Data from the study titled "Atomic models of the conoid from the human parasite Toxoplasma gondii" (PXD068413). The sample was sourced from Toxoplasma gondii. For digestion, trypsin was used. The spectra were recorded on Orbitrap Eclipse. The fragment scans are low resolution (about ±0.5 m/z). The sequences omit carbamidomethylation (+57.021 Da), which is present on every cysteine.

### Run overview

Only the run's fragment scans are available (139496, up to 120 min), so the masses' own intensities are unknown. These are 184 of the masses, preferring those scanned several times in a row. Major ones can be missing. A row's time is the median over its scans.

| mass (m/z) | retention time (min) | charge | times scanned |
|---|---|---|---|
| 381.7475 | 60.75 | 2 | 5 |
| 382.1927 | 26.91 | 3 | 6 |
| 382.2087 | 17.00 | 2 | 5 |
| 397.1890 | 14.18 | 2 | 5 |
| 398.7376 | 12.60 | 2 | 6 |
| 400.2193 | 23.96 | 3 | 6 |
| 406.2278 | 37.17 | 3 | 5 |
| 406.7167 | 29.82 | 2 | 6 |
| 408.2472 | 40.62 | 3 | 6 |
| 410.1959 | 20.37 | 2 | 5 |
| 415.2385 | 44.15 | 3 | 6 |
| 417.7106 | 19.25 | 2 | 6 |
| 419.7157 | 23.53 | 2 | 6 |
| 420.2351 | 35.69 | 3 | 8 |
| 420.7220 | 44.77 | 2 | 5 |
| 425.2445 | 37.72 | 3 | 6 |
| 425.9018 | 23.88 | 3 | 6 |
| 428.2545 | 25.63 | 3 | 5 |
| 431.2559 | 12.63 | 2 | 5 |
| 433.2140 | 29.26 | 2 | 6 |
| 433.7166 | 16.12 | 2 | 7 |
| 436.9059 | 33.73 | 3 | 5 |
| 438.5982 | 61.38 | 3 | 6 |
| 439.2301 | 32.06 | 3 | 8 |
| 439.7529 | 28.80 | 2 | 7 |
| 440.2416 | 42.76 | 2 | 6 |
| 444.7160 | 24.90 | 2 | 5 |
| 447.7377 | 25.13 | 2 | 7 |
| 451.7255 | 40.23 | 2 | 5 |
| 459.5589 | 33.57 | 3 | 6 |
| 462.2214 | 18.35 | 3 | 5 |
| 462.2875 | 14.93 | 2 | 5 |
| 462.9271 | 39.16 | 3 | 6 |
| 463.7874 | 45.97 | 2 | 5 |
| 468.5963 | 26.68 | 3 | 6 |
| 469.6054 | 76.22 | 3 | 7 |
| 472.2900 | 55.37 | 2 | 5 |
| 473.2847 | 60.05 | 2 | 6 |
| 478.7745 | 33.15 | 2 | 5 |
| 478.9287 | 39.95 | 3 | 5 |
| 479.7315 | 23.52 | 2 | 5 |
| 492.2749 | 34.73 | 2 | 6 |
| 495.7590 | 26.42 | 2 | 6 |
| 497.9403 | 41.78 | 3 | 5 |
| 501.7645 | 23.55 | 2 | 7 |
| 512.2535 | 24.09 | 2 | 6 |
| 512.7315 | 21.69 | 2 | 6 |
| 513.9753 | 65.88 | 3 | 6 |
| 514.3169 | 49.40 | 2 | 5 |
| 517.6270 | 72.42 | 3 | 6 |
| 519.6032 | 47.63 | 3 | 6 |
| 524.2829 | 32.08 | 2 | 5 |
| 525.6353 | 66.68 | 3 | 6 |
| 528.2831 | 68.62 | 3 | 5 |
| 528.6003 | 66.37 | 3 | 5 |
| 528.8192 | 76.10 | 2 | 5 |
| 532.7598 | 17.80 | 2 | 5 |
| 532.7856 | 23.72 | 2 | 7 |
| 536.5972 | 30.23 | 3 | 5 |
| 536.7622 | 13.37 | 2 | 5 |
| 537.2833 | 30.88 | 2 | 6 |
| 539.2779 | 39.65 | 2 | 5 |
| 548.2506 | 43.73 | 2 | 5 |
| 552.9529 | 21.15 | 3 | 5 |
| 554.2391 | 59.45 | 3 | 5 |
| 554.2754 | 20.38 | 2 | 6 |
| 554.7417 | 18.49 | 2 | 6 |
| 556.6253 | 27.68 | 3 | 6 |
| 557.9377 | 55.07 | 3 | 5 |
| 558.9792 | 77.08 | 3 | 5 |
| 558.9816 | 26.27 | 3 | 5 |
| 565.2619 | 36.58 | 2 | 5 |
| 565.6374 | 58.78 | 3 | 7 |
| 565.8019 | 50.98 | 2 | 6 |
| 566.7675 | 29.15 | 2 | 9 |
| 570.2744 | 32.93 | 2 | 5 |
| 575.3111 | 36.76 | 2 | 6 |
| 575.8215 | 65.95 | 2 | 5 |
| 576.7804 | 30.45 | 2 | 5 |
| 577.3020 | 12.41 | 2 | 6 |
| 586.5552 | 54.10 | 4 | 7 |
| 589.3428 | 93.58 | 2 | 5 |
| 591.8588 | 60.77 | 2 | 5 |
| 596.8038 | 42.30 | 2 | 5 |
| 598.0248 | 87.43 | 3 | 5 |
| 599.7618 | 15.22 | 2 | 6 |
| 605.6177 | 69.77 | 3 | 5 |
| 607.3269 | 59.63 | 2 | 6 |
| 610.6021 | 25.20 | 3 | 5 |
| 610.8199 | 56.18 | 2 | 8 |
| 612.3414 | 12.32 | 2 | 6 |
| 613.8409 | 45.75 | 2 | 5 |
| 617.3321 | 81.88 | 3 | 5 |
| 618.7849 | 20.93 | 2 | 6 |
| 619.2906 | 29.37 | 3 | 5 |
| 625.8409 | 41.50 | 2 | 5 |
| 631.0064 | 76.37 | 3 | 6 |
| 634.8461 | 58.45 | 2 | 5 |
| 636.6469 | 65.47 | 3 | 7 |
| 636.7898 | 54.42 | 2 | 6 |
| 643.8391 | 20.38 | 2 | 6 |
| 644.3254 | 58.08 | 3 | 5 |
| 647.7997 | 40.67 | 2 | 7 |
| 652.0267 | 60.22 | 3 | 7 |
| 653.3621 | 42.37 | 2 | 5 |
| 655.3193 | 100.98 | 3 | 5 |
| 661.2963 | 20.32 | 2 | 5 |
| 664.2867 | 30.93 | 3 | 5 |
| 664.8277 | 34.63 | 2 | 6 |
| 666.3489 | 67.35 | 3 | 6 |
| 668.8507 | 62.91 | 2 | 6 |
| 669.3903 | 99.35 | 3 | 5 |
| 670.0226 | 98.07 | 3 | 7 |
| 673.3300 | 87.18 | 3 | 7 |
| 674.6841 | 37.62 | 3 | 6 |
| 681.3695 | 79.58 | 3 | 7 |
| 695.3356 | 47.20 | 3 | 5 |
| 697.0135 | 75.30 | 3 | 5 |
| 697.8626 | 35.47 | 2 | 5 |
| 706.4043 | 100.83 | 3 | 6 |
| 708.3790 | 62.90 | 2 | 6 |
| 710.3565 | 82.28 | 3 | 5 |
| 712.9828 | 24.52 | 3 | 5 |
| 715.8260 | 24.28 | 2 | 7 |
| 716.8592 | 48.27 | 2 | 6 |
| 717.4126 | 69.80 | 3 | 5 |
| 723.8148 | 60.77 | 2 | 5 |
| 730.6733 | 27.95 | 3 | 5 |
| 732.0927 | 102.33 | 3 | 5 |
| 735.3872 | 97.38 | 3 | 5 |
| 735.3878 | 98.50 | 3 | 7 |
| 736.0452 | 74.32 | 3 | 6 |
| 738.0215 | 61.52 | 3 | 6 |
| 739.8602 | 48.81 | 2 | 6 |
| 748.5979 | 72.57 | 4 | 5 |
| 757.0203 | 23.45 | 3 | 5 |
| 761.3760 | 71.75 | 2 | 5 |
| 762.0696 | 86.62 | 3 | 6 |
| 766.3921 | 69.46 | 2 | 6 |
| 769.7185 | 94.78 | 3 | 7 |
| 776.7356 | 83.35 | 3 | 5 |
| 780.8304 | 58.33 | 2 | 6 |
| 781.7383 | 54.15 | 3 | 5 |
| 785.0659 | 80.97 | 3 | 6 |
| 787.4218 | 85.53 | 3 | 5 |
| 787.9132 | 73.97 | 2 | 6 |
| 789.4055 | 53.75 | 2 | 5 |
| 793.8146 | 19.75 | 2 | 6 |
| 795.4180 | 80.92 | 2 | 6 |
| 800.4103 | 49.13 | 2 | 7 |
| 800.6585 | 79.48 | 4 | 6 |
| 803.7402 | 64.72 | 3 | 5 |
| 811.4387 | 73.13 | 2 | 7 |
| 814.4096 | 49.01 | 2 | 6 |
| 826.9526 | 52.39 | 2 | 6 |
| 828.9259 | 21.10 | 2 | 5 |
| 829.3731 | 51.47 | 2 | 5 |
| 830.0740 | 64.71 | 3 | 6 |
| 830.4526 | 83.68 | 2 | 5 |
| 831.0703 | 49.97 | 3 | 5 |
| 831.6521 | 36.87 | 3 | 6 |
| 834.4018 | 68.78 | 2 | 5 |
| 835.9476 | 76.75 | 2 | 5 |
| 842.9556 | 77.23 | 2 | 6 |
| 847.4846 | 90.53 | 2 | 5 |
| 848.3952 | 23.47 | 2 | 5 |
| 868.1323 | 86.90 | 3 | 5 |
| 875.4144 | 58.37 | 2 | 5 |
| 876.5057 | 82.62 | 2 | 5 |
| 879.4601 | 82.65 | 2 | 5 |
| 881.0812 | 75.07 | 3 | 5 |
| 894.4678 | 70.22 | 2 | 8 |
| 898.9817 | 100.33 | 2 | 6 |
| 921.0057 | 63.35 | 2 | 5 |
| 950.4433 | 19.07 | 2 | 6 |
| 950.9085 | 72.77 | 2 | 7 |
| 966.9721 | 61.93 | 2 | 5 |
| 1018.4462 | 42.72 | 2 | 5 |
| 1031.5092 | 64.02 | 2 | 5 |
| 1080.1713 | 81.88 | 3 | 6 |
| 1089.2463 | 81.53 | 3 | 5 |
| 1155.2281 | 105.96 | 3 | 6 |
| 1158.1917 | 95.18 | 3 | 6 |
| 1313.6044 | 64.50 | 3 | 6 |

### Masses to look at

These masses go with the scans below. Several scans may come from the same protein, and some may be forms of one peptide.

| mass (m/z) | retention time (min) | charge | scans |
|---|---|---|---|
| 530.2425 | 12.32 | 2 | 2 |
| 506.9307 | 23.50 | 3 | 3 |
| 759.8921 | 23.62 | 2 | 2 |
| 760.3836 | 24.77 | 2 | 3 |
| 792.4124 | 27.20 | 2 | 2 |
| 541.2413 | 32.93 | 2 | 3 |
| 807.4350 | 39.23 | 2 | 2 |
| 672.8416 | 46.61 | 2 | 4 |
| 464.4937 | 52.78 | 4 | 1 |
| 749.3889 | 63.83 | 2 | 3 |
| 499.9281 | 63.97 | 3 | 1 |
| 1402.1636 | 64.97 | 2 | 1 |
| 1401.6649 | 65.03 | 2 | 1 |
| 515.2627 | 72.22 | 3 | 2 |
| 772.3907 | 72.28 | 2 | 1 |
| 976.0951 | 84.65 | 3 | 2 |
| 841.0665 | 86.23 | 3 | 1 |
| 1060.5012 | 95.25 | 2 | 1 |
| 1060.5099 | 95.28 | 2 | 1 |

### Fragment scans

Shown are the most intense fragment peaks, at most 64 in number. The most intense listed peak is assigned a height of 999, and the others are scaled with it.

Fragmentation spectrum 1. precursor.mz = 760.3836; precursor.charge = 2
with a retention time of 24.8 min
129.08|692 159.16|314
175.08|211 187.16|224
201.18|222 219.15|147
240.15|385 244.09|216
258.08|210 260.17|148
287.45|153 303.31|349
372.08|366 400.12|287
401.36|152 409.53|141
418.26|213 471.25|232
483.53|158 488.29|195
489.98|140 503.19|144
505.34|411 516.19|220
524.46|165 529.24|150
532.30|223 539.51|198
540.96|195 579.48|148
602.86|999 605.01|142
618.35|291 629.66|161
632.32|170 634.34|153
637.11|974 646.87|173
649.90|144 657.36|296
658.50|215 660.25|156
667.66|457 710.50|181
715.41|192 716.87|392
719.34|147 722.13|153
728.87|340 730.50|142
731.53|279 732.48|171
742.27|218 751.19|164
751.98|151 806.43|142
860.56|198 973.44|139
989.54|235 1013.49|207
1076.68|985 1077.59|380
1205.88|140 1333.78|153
Annotation:
mz,ion
602.86,y_11²⁺
1076.68,y_10
667.66,y_12²⁺
505.34,y_5
716.87,y_13²⁺
1077.59,y_10+i
303.31,y_3
159.16,a_2
618.35,y_6
731.53,y_7
989.54,y_9
187.16,b_2
418.26,y_4
175.08,y_1
860.56,y_8
488.29,y_5-NH3
732.48,y_7+i
632.32,a_6
1333.78,y_12
Likeliest peptide: SVEKSEELLSN[+0.9840]GAR
Conf.: 95%
Alternative assignments: nothing close

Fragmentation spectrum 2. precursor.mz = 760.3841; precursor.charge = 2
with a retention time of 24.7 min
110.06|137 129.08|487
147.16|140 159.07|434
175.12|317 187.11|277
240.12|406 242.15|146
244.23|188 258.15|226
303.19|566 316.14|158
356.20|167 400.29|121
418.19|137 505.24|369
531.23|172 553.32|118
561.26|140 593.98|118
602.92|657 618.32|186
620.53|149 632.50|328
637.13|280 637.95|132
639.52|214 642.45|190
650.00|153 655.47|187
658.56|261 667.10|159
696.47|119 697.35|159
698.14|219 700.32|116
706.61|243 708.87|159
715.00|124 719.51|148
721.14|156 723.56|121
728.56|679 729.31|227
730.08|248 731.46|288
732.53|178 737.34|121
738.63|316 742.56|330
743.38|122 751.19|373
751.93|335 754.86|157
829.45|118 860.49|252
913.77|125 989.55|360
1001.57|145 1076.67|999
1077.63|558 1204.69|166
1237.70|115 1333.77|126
Same precursor as scan 1 and at about the same time. Shared peaks include that scan's y_5, y_6, y_7, y_8, y_9, y_10, y_11²⁺ and y_12.
Annotation:
mz,ion
1076.67,y_10
602.92,y_11²⁺
303.19,y_3
1077.63,y_10+i
159.07,a_2
751.19,p-H2O²⁺
505.24,y_5
989.55,y_9
175.12,y_1
731.46,y_7
187.11,b_2
860.49,y_8
618.32,y_6
732.53,y_7+i
531.23,b_5
1204.69,y_11
316.14,b_3
418.19,y_4
1333.77,y_12
400.29,y_4-H2O
593.98,y_11-H2O²⁺
Likeliest peptide: SVEKSEELLSN[+0.9840]GAR
Conf.: 99%
Alternative assignments: nothing close

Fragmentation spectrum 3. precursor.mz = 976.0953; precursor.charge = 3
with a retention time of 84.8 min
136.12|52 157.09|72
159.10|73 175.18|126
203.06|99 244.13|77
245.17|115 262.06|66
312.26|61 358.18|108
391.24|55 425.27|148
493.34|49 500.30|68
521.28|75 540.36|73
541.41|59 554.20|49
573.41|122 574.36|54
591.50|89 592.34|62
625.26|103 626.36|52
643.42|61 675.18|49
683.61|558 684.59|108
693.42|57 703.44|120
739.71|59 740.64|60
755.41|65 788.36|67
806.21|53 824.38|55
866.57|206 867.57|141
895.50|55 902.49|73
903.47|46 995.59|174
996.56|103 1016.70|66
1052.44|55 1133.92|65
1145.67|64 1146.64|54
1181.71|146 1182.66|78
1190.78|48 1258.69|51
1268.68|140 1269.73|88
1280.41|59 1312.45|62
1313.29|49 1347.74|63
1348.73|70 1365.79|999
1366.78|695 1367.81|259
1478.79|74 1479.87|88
Annotation:
mz,ion
1365.79,y_10
1366.78,y_10+i
683.61,y_10²⁺
866.57,y_6
995.59,y_7
425.27,y_3
1181.71,y_8
867.57,y_6+i
1268.68,y_9
175.18,y_1
703.44,y_5
996.56,y_7+i
203.06,b_2
591.50,y_8²⁺
1269.73,y_9+i
1182.66,y_8+i
1478.79,y_11
540.36,y_4
159.10,imm(W)
1348.73,y_10-NH3
1016.70,y_15²⁺
1133.92,y_17²⁺
1347.74,y_10-H2O
1312.45,y_20²⁺
312.26,y_2
643.42,b_6-H2O
824.38,b_7
895.50,b_8
136.12,imm(Y)
Likeliest peptide: SDTPM[+15.9949]LYAYM[+15.9949]NELPSWEYYDLHR
Conf.: 99%
Alternative assignments: nothing close

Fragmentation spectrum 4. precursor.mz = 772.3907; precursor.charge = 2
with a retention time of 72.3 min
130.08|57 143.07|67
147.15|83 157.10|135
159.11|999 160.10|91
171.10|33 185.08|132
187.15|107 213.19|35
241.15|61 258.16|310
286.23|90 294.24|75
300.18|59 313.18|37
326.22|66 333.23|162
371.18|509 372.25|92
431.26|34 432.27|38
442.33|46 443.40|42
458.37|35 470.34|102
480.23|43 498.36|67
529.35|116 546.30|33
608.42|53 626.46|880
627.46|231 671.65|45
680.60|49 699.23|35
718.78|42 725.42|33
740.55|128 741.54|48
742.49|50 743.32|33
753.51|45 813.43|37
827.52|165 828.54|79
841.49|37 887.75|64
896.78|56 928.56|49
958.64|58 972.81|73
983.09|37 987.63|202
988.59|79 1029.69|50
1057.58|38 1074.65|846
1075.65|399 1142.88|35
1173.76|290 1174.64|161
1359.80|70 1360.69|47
Annotation:
mz,ion
159.11,imm(W)
626.46,y_5
1074.65,y_9
371.18,b_3
1075.65,y_9+i
1173.76,y_10
627.46,y_5+i
987.63,y_8
827.52,y_7
333.23,y_2
1174.64,y_10+i
157.10,a_2
185.08,b_2
740.55,y_6
529.35,y_4
470.34,b_4
372.25,b_3+i
147.15,y_1
988.59,y_8+i
828.54,y_7+i
1359.80,y_11
130.08,y_1-NH3
608.42,y_5-H2O
680.60,y_11²⁺
741.54,y_6+i
1360.69,y_11+i
442.33,a_4
1057.58,y_9-NH3
432.27,y_3
Likeliest peptide: ALWVSCSNPPVWK
Conf.: 99%
Alternative assignments: nothing close

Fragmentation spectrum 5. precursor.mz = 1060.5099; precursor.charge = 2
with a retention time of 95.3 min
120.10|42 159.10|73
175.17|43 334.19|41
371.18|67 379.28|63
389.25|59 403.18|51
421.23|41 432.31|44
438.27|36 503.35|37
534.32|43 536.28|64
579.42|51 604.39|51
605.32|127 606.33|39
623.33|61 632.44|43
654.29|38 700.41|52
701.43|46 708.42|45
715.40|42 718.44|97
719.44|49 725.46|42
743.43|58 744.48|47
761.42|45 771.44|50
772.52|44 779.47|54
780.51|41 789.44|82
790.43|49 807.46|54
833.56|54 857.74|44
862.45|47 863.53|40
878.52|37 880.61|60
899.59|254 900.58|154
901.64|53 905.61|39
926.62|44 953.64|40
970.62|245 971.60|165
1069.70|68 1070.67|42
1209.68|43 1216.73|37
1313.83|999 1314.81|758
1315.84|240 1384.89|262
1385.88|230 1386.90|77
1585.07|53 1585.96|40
Annotation:
mz,ion
1313.83,y_12
1314.81,y_12+i
1384.89,y_13
899.59,y_8
970.62,y_9
1385.88,y_13+i
971.60,y_9+i
900.58,y_8+i
605.32,b_5-H2O
718.44,b_6-H2O
789.44,b_7-H2O
159.10,imm(W)
1069.70,y_10
371.18,b_3-H2O
536.28,b_4
623.33,b_5
389.25,b_3
779.47,a_7
807.46,b_7
1585.07,y_15
708.42,a_6
432.31,y_3
120.10,imm(F)
1070.67,y_10+i
953.64,y_9-NH3
1585.96,y_15+i
1216.73,y_11
503.35,y_4
Likeliest peptide: DSWM[+15.9949]SLAPFVAPNNAAAWR
Conf.: 99%
Alternative assignments: nothing close

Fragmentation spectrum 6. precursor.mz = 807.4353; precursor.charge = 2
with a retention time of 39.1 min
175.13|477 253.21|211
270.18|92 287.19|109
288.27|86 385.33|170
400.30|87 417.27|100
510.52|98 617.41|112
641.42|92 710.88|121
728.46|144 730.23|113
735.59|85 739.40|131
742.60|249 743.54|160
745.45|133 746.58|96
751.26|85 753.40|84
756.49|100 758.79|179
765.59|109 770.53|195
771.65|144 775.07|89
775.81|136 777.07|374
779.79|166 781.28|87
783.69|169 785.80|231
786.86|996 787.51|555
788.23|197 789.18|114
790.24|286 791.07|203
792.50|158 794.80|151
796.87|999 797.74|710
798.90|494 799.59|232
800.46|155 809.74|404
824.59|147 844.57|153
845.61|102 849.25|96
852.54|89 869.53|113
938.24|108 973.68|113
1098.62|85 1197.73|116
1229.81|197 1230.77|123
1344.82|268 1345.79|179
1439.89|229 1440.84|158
Annotation:
mz,ion
175.13,y_1
1344.82,y_12
1439.89,b_13
253.21,b_2-NH3
1229.81,y_11
770.53,b_7
1345.79,y_12+i
385.33,b_3
1440.84,b_13+i
844.57,y_7
745.45,y_6
1230.77,y_11+i
1197.73,b_11
869.53,b_8
973.68,y_8
617.41,y_5
845.61,y_7+i
417.27,y_3
270.18,b_2
641.42,b_6
852.54,b_8-NH3
400.30,y_3-NH3
1098.62,b_10
751.26,y_13²⁺
753.40,b_7-NH3
Likeliest peptide: LRDGAQEVQTVIER
Conf.: 99%
Alternative assignments: nothing close

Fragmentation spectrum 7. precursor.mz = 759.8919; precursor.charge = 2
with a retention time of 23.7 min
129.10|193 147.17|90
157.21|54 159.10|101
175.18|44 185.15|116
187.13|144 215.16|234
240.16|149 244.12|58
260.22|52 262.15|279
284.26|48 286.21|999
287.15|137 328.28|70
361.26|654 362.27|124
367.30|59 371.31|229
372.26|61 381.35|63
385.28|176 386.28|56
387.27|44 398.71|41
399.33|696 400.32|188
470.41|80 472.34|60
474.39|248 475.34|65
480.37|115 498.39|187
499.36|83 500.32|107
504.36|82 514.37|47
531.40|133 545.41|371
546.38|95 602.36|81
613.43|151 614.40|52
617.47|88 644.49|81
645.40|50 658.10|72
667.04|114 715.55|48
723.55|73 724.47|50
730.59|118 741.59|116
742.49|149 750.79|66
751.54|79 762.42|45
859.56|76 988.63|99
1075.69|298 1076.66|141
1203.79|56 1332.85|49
Relative to scan 2, the neutral mass is about 0.98 Da lighter. Shared peaks include scan 2's b_2, b_5 and y_1.
Annotation:
mz,ion
286.21,y_3-NH3
399.33,y_4-H2O
1075.69,y_10
187.13,b_2
1076.66,y_10+i
531.40,b_5
730.59,y_7
667.04,y_12²⁺
159.10,a_2
988.63,y_9
617.47,y_6
504.36,y_5
602.36,y_11²⁺
859.56,y_8
658.10,y_12-H2O²⁺
1203.79,y_11
157.21,y_1-H2O
1332.85,y_12
514.37,b_5-NH3
175.18,y_1
Likeliest peptide: SVEKSEELLSNGAR
Conf.: 99%
Alternative assignments: nothing close

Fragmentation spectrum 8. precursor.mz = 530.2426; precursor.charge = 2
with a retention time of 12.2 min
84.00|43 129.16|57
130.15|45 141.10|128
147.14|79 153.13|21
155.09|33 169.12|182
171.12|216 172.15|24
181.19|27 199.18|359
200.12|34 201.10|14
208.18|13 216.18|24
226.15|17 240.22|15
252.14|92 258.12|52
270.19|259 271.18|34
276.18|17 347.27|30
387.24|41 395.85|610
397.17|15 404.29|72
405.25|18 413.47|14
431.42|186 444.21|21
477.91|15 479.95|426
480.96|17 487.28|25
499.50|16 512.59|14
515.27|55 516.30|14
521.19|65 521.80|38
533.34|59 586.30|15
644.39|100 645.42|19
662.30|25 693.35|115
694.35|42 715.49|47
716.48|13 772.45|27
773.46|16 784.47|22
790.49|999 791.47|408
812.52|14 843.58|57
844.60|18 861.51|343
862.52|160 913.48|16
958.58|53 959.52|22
Annotation:
mz,ion
790.49,y_7
395.85,y_7²⁺
479.95,y_9²⁺
791.47,y_7+i
199.18,b_2
861.51,y_8
270.19,b_3
171.12,a_2
431.42,y_8²⁺
862.52,y_8+i
693.35,y_6
252.14,b_3-H2O
147.14,y_1
404.29,y_4
533.34,y_5
129.16,y_1-H2O
843.58,y_8-H2O
515.27,y_5-H2O
958.58,y_9
694.35,y_6+i
387.24,y_4-NH3
347.27,y_3
181.19,b_2-H2O
772.45,y_7-H2O
959.52,y_9+i
784.47,b_8
405.25,y_4+i
844.60,y_8-H2O+i
276.18,y_2
913.48,b_9
Likeliest peptide: TPAPCEGAEK
Conf.: 99%
Alternative assignments: nothing close

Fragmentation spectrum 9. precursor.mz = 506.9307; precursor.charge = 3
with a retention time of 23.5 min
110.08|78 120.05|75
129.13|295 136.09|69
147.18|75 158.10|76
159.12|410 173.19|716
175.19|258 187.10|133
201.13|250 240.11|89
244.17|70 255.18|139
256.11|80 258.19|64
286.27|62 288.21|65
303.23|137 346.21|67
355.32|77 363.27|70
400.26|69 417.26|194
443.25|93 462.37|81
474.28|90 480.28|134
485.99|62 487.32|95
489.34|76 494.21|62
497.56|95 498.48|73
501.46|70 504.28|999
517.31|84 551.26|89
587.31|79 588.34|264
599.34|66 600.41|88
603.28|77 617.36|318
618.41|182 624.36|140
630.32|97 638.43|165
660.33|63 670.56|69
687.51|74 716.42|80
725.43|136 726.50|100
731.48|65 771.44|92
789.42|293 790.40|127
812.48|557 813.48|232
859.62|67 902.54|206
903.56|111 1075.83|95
Same neutral mass as scan 7, in a different charge state and at about the same time. Shared peaks include that scan's b_2, y_1, y_5, y_6 and y_8.
Annotation:
mz,ion
504.28,y_5
159.12,a_2
617.36,y_6
789.42,b_7
175.19,y_1
902.54,b_8
417.26,y_4
303.23,y_3
187.10,b_2
790.40,b_7+i
903.56,b_8+i
487.32,y_5-NH3
771.44,b_7-H2O
716.42,y_13²⁺
158.10,y_1-NH3
400.26,y_4-NH3
859.62,y_8
599.34,y_6-H2O
288.21,a_3
660.33,b_6
286.27,y_3-NH3
Likeliest peptide: SVEKSEELLSNGAR
Conf.: 99%
Alternative assignments: nothing close

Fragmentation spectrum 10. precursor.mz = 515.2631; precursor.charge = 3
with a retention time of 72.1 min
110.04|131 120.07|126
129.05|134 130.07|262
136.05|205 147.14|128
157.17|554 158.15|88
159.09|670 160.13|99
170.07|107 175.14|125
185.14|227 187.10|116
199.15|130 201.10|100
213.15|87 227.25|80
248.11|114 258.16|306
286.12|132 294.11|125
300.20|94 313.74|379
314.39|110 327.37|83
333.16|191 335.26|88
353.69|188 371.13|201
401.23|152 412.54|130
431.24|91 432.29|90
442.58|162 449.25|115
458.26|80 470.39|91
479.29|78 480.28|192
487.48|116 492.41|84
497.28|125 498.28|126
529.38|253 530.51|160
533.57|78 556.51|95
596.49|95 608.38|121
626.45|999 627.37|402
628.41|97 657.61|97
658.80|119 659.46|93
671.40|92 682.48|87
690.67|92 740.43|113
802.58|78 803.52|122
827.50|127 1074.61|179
The same neutral mass as scan 4, at another charge and at about the same time. Recurring here: that scan's y_1, y_2, y_3, y_4, y_5, y_6, y_7 and y_9.
Annotation:
mz,ion
626.45,y_5
159.09,imm(W)
157.17,a_2
627.37,y_5+i
313.74,y_5²⁺
529.38,y_4
185.14,b_2
371.13,b_3 or y_6²⁺
333.16,y_2
1074.61,y_9
147.14,y_1
827.50,y_7
608.38,y_5-H2O
740.43,y_6
470.39,b_4
432.29,y_3
Likeliest peptide: ALWVSCSNPPVWK
Conf.: 99%
Alternative assignments: nothing close

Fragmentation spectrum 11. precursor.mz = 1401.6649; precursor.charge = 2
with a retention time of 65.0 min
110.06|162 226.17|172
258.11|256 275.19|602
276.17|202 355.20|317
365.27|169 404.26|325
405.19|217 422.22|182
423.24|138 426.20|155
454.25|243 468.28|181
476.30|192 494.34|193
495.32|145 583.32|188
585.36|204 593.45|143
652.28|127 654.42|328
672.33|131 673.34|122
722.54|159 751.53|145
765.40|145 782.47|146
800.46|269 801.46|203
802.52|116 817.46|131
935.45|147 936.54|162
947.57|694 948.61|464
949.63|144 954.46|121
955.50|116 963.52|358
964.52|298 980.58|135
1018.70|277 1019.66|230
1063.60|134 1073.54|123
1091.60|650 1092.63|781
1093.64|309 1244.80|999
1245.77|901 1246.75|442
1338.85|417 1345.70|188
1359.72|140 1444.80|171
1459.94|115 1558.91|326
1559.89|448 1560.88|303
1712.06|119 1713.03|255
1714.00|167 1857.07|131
Annotation:
mz,ion
1244.80,y_11
1245.77,y_11+i
947.57,y_8
1091.60,b_8
275.19,b_2
948.61,y_8+i
963.52,b_7
654.42,b_5-H2O
1558.91,b_13
404.26,b_3-H2O
1018.70,y_9
800.46,b_6
585.36,b_4
494.34,y_4
476.30,y_4-H2O
422.22,b_3
365.27,y_3
722.54,y_6
935.45,a_7
782.47,b_6-H2O
593.45,y_5
1359.72,y_12
1063.60,a_8
672.33,b_5
1073.54,b_8-H2O
1712.06,y_16
Likeliest peptide: HHFYSQYQPGVVDPEAPQEVEAFK
Conf.: 99%
Alternative assignments: nothing close

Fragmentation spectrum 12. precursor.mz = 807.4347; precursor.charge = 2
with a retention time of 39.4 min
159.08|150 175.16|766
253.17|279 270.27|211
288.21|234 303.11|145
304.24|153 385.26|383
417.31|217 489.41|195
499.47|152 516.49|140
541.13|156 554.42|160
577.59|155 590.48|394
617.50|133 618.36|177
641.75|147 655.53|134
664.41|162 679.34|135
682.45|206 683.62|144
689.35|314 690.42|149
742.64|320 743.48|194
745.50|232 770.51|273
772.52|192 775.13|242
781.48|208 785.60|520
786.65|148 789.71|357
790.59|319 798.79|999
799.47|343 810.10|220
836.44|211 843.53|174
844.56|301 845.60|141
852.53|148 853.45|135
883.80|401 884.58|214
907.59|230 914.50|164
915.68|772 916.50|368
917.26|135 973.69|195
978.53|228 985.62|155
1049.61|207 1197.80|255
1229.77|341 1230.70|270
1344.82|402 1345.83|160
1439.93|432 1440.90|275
The same precursor as scan 6 and at about the same time. Shared peaks include that scan's y_1, y_3, y_5, y_6, y_7, y_8, y_11 and y_12.
Annotation:
mz,ion
798.79,p-H2O²⁺
175.16,y_1
1439.93,b_13
1344.82,y_12
385.26,b_3
1229.77,y_11
844.56,y_7
1440.90,b_13+i
770.51,b_7
1230.70,y_11+i
1197.80,b_11
745.50,y_6
417.31,y_3
270.27,b_2
973.69,y_8
1345.83,y_12+i
304.24,y_2
499.47,b_9²⁺ or y_4-NH3
852.53,b_8-NH3
845.60,y_7+i
516.49,y_4
617.50,y_5
Likeliest peptide: LRDGAQEVQTVIER
Conf.: 99%
Alternative assignments: nothing close

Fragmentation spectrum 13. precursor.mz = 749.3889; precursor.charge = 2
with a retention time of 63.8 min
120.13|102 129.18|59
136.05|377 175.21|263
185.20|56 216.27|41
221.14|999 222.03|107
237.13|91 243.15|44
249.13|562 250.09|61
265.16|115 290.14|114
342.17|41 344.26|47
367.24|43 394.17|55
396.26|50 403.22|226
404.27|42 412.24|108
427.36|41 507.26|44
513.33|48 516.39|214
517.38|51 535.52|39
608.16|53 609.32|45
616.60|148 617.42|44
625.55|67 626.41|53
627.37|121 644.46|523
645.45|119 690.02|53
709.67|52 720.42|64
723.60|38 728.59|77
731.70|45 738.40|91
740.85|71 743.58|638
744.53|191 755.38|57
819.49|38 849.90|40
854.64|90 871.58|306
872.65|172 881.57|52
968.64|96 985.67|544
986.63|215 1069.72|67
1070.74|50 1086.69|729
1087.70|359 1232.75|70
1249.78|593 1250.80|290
Annotation:
mz,ion
221.14,a_2
1086.69,y_9
743.58,y_6
1249.78,y_10
249.13,b_2
985.67,y_8
644.46,y_5
136.05,imm(Y)
1087.70,y_9+i
871.58,y_7
1250.80,y_10+i
175.21,y_1
403.22,y_3
986.63,y_8+i
516.39,y_4
744.53,y_6+i
872.65,y_7+i
616.60,y_10-H2O²⁺
627.37,b_5
645.45,y_5+i
290.14,y_2
412.24,b_3
120.13,imm(F)
968.64,y_8-NH3
738.40,b_6-NH3
854.64,y_7-NH3 or b_7
1232.75,y_10-NH3
625.55,y_10²⁺
1069.72,y_9-NH3
755.38,b_6
394.17,b_3-H2O
517.38,y_4+i
1070.74,y_9-NH3+i
513.33,b_4
404.27,y_3+i
427.36,y_7-H2O²⁺
Likeliest peptide: TFYTNQVQILDR
Conf.: 99%
Alternative assignments: nothing close

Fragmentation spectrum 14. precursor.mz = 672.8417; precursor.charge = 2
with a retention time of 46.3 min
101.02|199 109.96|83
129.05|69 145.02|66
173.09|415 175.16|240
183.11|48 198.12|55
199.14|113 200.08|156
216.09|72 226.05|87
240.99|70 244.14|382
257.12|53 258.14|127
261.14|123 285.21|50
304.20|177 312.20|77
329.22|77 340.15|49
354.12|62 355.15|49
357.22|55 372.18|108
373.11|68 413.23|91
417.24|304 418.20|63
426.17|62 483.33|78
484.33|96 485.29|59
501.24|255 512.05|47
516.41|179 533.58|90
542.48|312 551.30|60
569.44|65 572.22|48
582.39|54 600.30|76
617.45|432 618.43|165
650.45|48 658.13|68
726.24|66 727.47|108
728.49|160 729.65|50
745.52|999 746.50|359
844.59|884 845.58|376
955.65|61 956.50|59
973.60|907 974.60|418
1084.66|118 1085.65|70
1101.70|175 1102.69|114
Compared with scan 12, this peptide measures about 269.19 Da lighter. The peaks in common include that scan's y_1, y_2, y_3, y_4, y_5, y_6, y_7 and y_8. Shifted by that mass: that scan's b_7 to 501.24 (b_5 here).
Annotation:
mz,ion
745.52,y_6
973.60,y_8
844.59,y_7
617.45,y_5
974.60,y_8+i
173.09,b_2
244.14,b_3
845.58,y_7+i
746.50,y_6+i
542.48,y_9-H2O²⁺
417.24,y_3
501.24,b_5
175.16,y_1
516.41,y_4
304.20,y_2
1101.70,y_9
618.43,y_5+i
728.49,y_6-NH3 or b_7
1084.66,y_9-NH3
1102.69,y_9+i
372.18,b_4
727.47,y_6-H2O
484.33,b_5-NH3
226.05,b_3-H2O
483.33,b_5-H2O
600.30,b_6
216.09,a_3
1085.65,y_9-NH3+i
418.20,y_3+i
354.12,b_4-H2O
955.65,y_8-H2O
551.30,y_9²⁺
582.39,b_6-H2O
Likeliest peptide: DGAQEVQTVIER
Conf.: 99%
Alternative assignments: nothing close

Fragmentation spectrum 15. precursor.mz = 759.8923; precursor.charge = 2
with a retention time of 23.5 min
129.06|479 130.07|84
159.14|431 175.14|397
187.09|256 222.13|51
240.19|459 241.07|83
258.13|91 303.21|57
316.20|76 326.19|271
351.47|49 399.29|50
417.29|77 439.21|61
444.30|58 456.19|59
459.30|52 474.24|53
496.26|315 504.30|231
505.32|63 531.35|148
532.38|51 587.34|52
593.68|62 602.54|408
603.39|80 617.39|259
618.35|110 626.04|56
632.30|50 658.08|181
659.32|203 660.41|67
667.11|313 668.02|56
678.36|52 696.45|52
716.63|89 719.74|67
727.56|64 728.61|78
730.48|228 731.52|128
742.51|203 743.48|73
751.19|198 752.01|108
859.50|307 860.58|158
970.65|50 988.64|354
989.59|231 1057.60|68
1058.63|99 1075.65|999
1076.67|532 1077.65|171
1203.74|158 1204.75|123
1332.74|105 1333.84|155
The same neutral mass as scan 9, in a different charge state and at about the same time. The peaks in common include that scan's b_6, y_1, y_3, y_4, y_5, y_6, y_8 and y_13²⁺.
Annotation:
mz,ion
1075.65,y_10
1076.67,y_10+i
159.14,a_2
602.54,y_11²⁺
175.14,y_1
988.64,y_9
667.11,y_12²⁺
859.50,y_8
617.39,y_6
187.09,b_2
504.30,y_5
989.59,y_9+i
730.48,y_7
751.19,p-H2O²⁺
658.08,y_12-H2O²⁺
1203.74,y_11
860.58,y_8+i
531.35,b_5
731.52,y_7+i
1204.75,y_11+i
618.35,y_6+i
1332.74,y_12
1058.63,y_10-NH3
716.63,y_13²⁺
417.29,y_4
316.20,b_3
1057.60,y_10-H2O
660.41,b_6
505.32,y_5+i
444.30,b_4
303.21,y_3
532.38,b_5+i
970.65,y_9-H2O
632.30,a_6
399.29,y_4-H2O
Likeliest peptide: SVEKSEELLSNGAR
Conf.: 99%
Alternative assignments: nothing close

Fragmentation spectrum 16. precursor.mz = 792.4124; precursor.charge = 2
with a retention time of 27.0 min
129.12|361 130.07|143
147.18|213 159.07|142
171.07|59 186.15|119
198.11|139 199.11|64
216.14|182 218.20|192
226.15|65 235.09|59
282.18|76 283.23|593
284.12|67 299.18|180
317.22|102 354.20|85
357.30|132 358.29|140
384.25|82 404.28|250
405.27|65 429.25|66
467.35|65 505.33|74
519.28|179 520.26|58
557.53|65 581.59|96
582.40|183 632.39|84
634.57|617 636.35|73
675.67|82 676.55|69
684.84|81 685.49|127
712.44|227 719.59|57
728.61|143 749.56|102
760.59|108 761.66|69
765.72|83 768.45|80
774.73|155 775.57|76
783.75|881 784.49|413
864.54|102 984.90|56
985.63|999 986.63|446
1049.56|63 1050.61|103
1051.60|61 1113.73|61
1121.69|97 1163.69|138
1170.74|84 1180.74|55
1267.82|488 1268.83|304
Annotation:
mz,ion
985.63,y_8
783.75,p-H2O²⁺
634.57,y_11²⁺
1267.82,y_11
986.63,y_8+i
129.12,y_1-H2O
1268.83,y_11+i
404.28,y_3
147.18,y_1
218.20,y_2
582.40,b_6-NH3
216.14,b_2
299.18,b_3-H2O
519.28,y_4
728.61,y_13²⁺
159.07,imm(W)
198.11,b_2-H2O
1163.69,b_11-NH3
760.59,y_6
317.22,b_3
1170.74,y_10
632.39,y_5
684.84,y_12²⁺
761.66,y_6+i
405.27,y_3+i
557.53,y_9²⁺
1113.73,y_9
520.26,y_4+i
1180.74,b_11
Likeliest peptide: QSTPGKPQQIDWAK
Conf.: 99%
Alternative assignments: nothing close

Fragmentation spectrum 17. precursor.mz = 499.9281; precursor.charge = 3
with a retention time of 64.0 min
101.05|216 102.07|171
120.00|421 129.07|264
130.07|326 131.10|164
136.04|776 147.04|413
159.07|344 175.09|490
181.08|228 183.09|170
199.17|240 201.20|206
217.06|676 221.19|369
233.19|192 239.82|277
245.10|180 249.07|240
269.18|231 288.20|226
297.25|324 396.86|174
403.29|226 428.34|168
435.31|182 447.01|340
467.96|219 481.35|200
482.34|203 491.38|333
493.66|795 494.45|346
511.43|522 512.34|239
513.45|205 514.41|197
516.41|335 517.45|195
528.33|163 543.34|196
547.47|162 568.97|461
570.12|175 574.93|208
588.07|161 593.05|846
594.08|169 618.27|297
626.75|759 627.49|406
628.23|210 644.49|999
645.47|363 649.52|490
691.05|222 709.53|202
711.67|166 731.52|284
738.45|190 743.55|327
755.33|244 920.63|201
The same neutral mass as scan 13, at another charge and at about the same time. Recurring here: scan 13's b_6, y_1, y_3, y_4, y_5 and y_6.
Annotation:
mz,ion
644.49,y_5
493.66,y_8²⁺
136.04,imm(Y)
175.09,y_1
120.00,imm(F)
221.19,a_2
645.47,y_5+i
516.41,y_4
743.55,y_6
755.33,b_6
403.29,y_3
Likeliest peptide: TFYTNQVQILDR
Conf.: 99%
Alternative assignments: nothing close

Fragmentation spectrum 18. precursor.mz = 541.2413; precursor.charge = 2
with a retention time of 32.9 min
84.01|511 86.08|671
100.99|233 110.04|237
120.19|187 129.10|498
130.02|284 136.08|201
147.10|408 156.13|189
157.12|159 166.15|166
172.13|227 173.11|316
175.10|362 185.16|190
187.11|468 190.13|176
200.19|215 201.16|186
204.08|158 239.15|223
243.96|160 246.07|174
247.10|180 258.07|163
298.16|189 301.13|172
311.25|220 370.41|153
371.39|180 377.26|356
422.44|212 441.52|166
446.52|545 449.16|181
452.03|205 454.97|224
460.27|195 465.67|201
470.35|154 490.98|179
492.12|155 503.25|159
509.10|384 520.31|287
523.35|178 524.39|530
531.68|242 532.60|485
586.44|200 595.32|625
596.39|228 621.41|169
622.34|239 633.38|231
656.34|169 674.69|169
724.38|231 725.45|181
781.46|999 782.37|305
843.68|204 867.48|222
Annotation: nothing assigned
Likeliest peptide: no confident match

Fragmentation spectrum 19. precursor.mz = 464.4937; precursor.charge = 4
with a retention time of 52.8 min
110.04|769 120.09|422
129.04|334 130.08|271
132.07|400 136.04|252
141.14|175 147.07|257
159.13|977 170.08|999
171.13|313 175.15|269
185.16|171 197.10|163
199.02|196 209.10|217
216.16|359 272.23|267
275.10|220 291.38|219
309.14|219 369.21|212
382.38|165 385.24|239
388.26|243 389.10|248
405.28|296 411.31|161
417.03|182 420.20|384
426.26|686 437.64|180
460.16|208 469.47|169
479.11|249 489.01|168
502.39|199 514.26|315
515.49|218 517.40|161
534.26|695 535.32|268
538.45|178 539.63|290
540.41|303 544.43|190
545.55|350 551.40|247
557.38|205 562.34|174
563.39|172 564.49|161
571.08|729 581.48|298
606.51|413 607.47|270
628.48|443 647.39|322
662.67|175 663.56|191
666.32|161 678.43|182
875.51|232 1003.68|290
Annotation:
mz,ion
159.13,imm(W)
110.04,imm(H)
571.08,y_9²⁺
534.26,y_4
606.51,y_10²⁺
420.20,y_3
129.04,y_1-H2O
647.39,y_5
514.26,y_13³⁺ or b_4-NH3
1003.68,y_8
535.32,y_4+i
147.07,y_1
385.24,b_3-H2O
875.51,y_7
460.16,p-H2O⁴⁺
502.39,y_8²⁺
Likeliest peptide: WESQIAHKDILNCLK
Conf.: 99%
Alternative assignments: nothing close

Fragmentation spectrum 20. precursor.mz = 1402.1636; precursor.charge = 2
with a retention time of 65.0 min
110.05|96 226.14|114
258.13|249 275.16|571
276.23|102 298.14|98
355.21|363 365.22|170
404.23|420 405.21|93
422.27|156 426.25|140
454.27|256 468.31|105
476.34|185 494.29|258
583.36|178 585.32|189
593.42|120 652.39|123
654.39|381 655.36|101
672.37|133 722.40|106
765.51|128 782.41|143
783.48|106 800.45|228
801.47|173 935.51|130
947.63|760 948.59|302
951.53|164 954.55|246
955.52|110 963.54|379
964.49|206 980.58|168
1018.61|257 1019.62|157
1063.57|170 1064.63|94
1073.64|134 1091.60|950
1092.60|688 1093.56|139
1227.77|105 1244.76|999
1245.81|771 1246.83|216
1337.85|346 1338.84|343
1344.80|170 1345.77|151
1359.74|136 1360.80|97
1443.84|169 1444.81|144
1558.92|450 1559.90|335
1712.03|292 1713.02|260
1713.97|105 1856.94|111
Annotation:
mz,ion
1244.76,y_11
1091.60,b_8
1245.81,y_11+i
947.63,y_8
1092.60,b_8+i
275.16,b_2
1558.92,b_13
404.23,b_3-H2O
654.39,b_5-H2O
963.54,b_7
1559.90,b_13+i
948.59,y_8+i
1712.03,y_16
1713.02,y_16+i
494.29,y_4
1018.61,y_9
800.45,b_6
964.49,b_7+i
585.32,b_4
476.34,y_4-H2O
1344.80,b_11
365.22,y_3
1063.57,a_8
1443.84,b_12
1019.62,y_9+i
422.27,b_3
1345.77,b_11+i
1444.81,b_12+i
782.41,b_6-H2O
1359.74,y_12
1073.64,b_8-H2O
672.37,b_5
935.51,a_7
593.42,y_5
722.40,y_6
1227.77,y_11-NH3 or b_10-H2O
655.36,b_5-H2O+i
1360.80,y_12+i
405.21,b_3-H2O+i
Likeliest peptide: HHFYSQYQPGVVDPEAPQEVEAFK picked at isotope +1
Conf.: 99%
Alternative assignments: nothing close

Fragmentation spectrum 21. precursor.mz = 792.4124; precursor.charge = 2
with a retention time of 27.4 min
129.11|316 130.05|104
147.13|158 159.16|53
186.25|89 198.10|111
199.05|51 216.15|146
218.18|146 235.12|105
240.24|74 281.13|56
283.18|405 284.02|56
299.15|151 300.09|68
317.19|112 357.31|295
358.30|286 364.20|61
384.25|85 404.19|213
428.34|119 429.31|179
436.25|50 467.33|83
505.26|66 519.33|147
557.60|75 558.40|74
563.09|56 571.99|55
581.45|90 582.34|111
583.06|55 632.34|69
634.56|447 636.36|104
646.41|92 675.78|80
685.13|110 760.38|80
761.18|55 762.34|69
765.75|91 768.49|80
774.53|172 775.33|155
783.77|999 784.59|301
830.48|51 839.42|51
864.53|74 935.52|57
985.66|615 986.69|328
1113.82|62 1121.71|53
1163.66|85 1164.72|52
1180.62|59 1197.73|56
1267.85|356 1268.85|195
The same precursor as scan 16 and at about the same time. Shared peaks include that scan's y_4, y_5, y_6, y_8, y_9²⁺, y_11, y_11²⁺ and y_12²⁺.
Annotation:
mz,ion
783.77,p-H2O²⁺
985.66,y_8
634.56,y_11²⁺
1267.85,y_11
986.69,y_8+i
129.11,y_1-H2O
404.19,y_3
1268.85,y_11+i
147.13,y_1
299.15,b_3-H2O
519.33,y_4
216.15,b_2
218.18,y_2
317.19,b_3
582.34,b_6-NH3
198.10,b_2-H2O
685.13,y_12²⁺
581.45,b_6-H2O
1163.66,b_11-NH3
760.38,y_6
557.60,y_9²⁺
632.34,y_5
1180.62,b_11
935.52,b_9-NH3
159.16,imm(W)
1164.72,b_11-NH3+i
Likeliest peptide: QSTPGKPQQIDWAK
Conf.: 99%
Alternative assignments: nothing close

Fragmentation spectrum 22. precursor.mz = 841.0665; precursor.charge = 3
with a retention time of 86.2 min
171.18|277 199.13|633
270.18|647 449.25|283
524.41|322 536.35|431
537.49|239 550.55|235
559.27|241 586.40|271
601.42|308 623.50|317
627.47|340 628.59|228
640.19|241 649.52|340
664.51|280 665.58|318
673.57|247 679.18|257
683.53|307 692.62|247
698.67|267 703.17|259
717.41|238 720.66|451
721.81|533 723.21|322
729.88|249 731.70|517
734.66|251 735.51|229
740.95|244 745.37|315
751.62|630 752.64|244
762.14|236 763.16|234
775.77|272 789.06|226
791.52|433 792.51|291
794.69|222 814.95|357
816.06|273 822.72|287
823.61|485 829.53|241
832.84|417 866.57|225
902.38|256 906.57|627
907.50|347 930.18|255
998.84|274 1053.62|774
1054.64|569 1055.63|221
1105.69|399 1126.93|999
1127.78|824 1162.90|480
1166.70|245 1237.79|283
Against scan 8, the neutral mass is about 1461.71 Da heavier. Recurring here: scan 8's b_2 and b_3. Shifted by that mass, divided by the ion's charge: that scan's y_7²⁺ to 1126.93 (y_21²⁺ here).
Annotation:
mz,ion
1126.93,y_21²⁺
1053.62,y_10
270.18,b_3
199.13,b_2
751.62,y_21³⁺
906.57,y_9
1054.64,y_10+i
720.66,y_7
791.52,y_8
536.35,y_5
907.50,y_9+i
649.52,y_6
1237.79,y_12
449.25,y_4
171.18,a_2
1166.70,y_11
740.95,y_14²⁺
Likeliest peptide: TPAPCEGAEKGWALFDAALSACAK
Conf.: 99%
Alternative assignments: nothing close

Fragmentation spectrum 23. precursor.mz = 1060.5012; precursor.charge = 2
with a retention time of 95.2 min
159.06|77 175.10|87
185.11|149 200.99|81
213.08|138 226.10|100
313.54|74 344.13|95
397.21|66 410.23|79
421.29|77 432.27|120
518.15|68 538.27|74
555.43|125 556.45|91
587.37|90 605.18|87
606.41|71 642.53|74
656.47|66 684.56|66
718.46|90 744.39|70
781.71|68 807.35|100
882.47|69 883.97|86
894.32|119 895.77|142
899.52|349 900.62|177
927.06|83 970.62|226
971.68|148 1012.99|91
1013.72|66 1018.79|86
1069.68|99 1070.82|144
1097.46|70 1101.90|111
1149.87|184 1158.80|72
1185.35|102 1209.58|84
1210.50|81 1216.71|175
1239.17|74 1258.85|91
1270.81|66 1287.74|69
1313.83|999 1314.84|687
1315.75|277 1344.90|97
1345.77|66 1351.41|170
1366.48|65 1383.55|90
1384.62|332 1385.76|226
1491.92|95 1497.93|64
Same precursor as scan 5 and at about the same time. Recurring here: that scan's b_7, y_3, y_8, y_9, y_10, y_11, y_12 and y_13.
Annotation:
mz,ion
1313.83,y_12
1314.84,y_12+i
899.52,y_8
1384.62,y_13
970.62,y_9
1385.76,y_13+i
900.62,y_8+i
1216.71,y_11
185.11,b_2-H2O
971.68,y_9+i
432.27,y_3
807.35,b_7
1069.68,y_10
344.13,y_2-NH3
718.46,b_6-H2O
605.18,b_5-H2O
175.10,y_1 or a_2
159.06,imm(W)
882.47,y_8-NH3
518.15,b_4-H2O
1497.93,y_14
Likeliest peptide: DSWM[+15.9949]SLAPFVAPNNAAAWR
Conf.: 99%
Alternative assignments: nothing close

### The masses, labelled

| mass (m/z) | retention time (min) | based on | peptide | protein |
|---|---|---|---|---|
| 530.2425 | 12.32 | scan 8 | TPAPCEGAEK | Uncharacterized protein (S8F0X4) |
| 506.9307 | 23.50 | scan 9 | SVEKSEELLSNGAR | Uncharacterized protein (S8F0X4) |
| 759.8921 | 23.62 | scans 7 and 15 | SVEKSEELLSNGAR | Uncharacterized protein (S8F0X4) |
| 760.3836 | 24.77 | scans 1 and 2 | SVEKSEELLSN[+0.9840]GAR | Uncharacterized protein (S8F0X4) |
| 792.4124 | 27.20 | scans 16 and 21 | QSTPGKPQQIDWAK | Uncharacterized protein (S8F0X4) |
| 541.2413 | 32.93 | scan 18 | not assigned | - |
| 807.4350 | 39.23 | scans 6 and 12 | LRDGAQEVQTVIER | Uncharacterized protein (S8F0X4) |
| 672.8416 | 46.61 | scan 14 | DGAQEVQTVIER | Uncharacterized protein (S8F0X4) |
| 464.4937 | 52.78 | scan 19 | WESQIAHKDILNCLK | Uncharacterized protein (S8F0X4) |
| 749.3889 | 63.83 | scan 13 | TFYTNQVQILDR | Uncharacterized protein (S8F0X4) |
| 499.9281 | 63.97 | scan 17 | TFYTNQVQILDR | Uncharacterized protein (S8F0X4) |
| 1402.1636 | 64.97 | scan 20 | HHFYSQYQPGVVDPEAPQEVEAFK picked at isotope +1 | Uncharacterized protein (S8F0X4) |
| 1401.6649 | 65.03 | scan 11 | HHFYSQYQPGVVDPEAPQEVEAFK | Uncharacterized protein (S8F0X4) |
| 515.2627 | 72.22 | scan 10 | ALWVSCSNPPVWK | Uncharacterized protein (S8F0X4) |
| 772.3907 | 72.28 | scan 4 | ALWVSCSNPPVWK | Uncharacterized protein (S8F0X4) |
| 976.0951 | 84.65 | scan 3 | SDTPM[+15.9949]LYAYM[+15.9949]NELPSWEYYDLHR | Uncharacterized protein (S8F0X4) |
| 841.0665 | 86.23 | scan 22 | TPAPCEGAEKGWALFDAALSACAK | Uncharacterized protein (S8F0X4) |
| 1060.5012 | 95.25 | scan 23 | DSWM[+15.9949]SLAPFVAPNNAAAWR | Uncharacterized protein (S8F0X4) |
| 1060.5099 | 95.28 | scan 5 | DSWM[+15.9949]SLAPFVAPNNAAAWR | Uncharacterized protein (S8F0X4) |

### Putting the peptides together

- Scans 1, 2, 3, 4, 5, 6, 7, 8, 9, 10, 11, 12, 13, 14, 15, 16, 17, 19, 20, 21, 22 and 23: 12 peptides of Uncharacterized protein (TGME49_268830, S8F0X4). These scans cover residues 19-37, 39-93, 103-153, 173-196 and 210-232 of its 536 residues.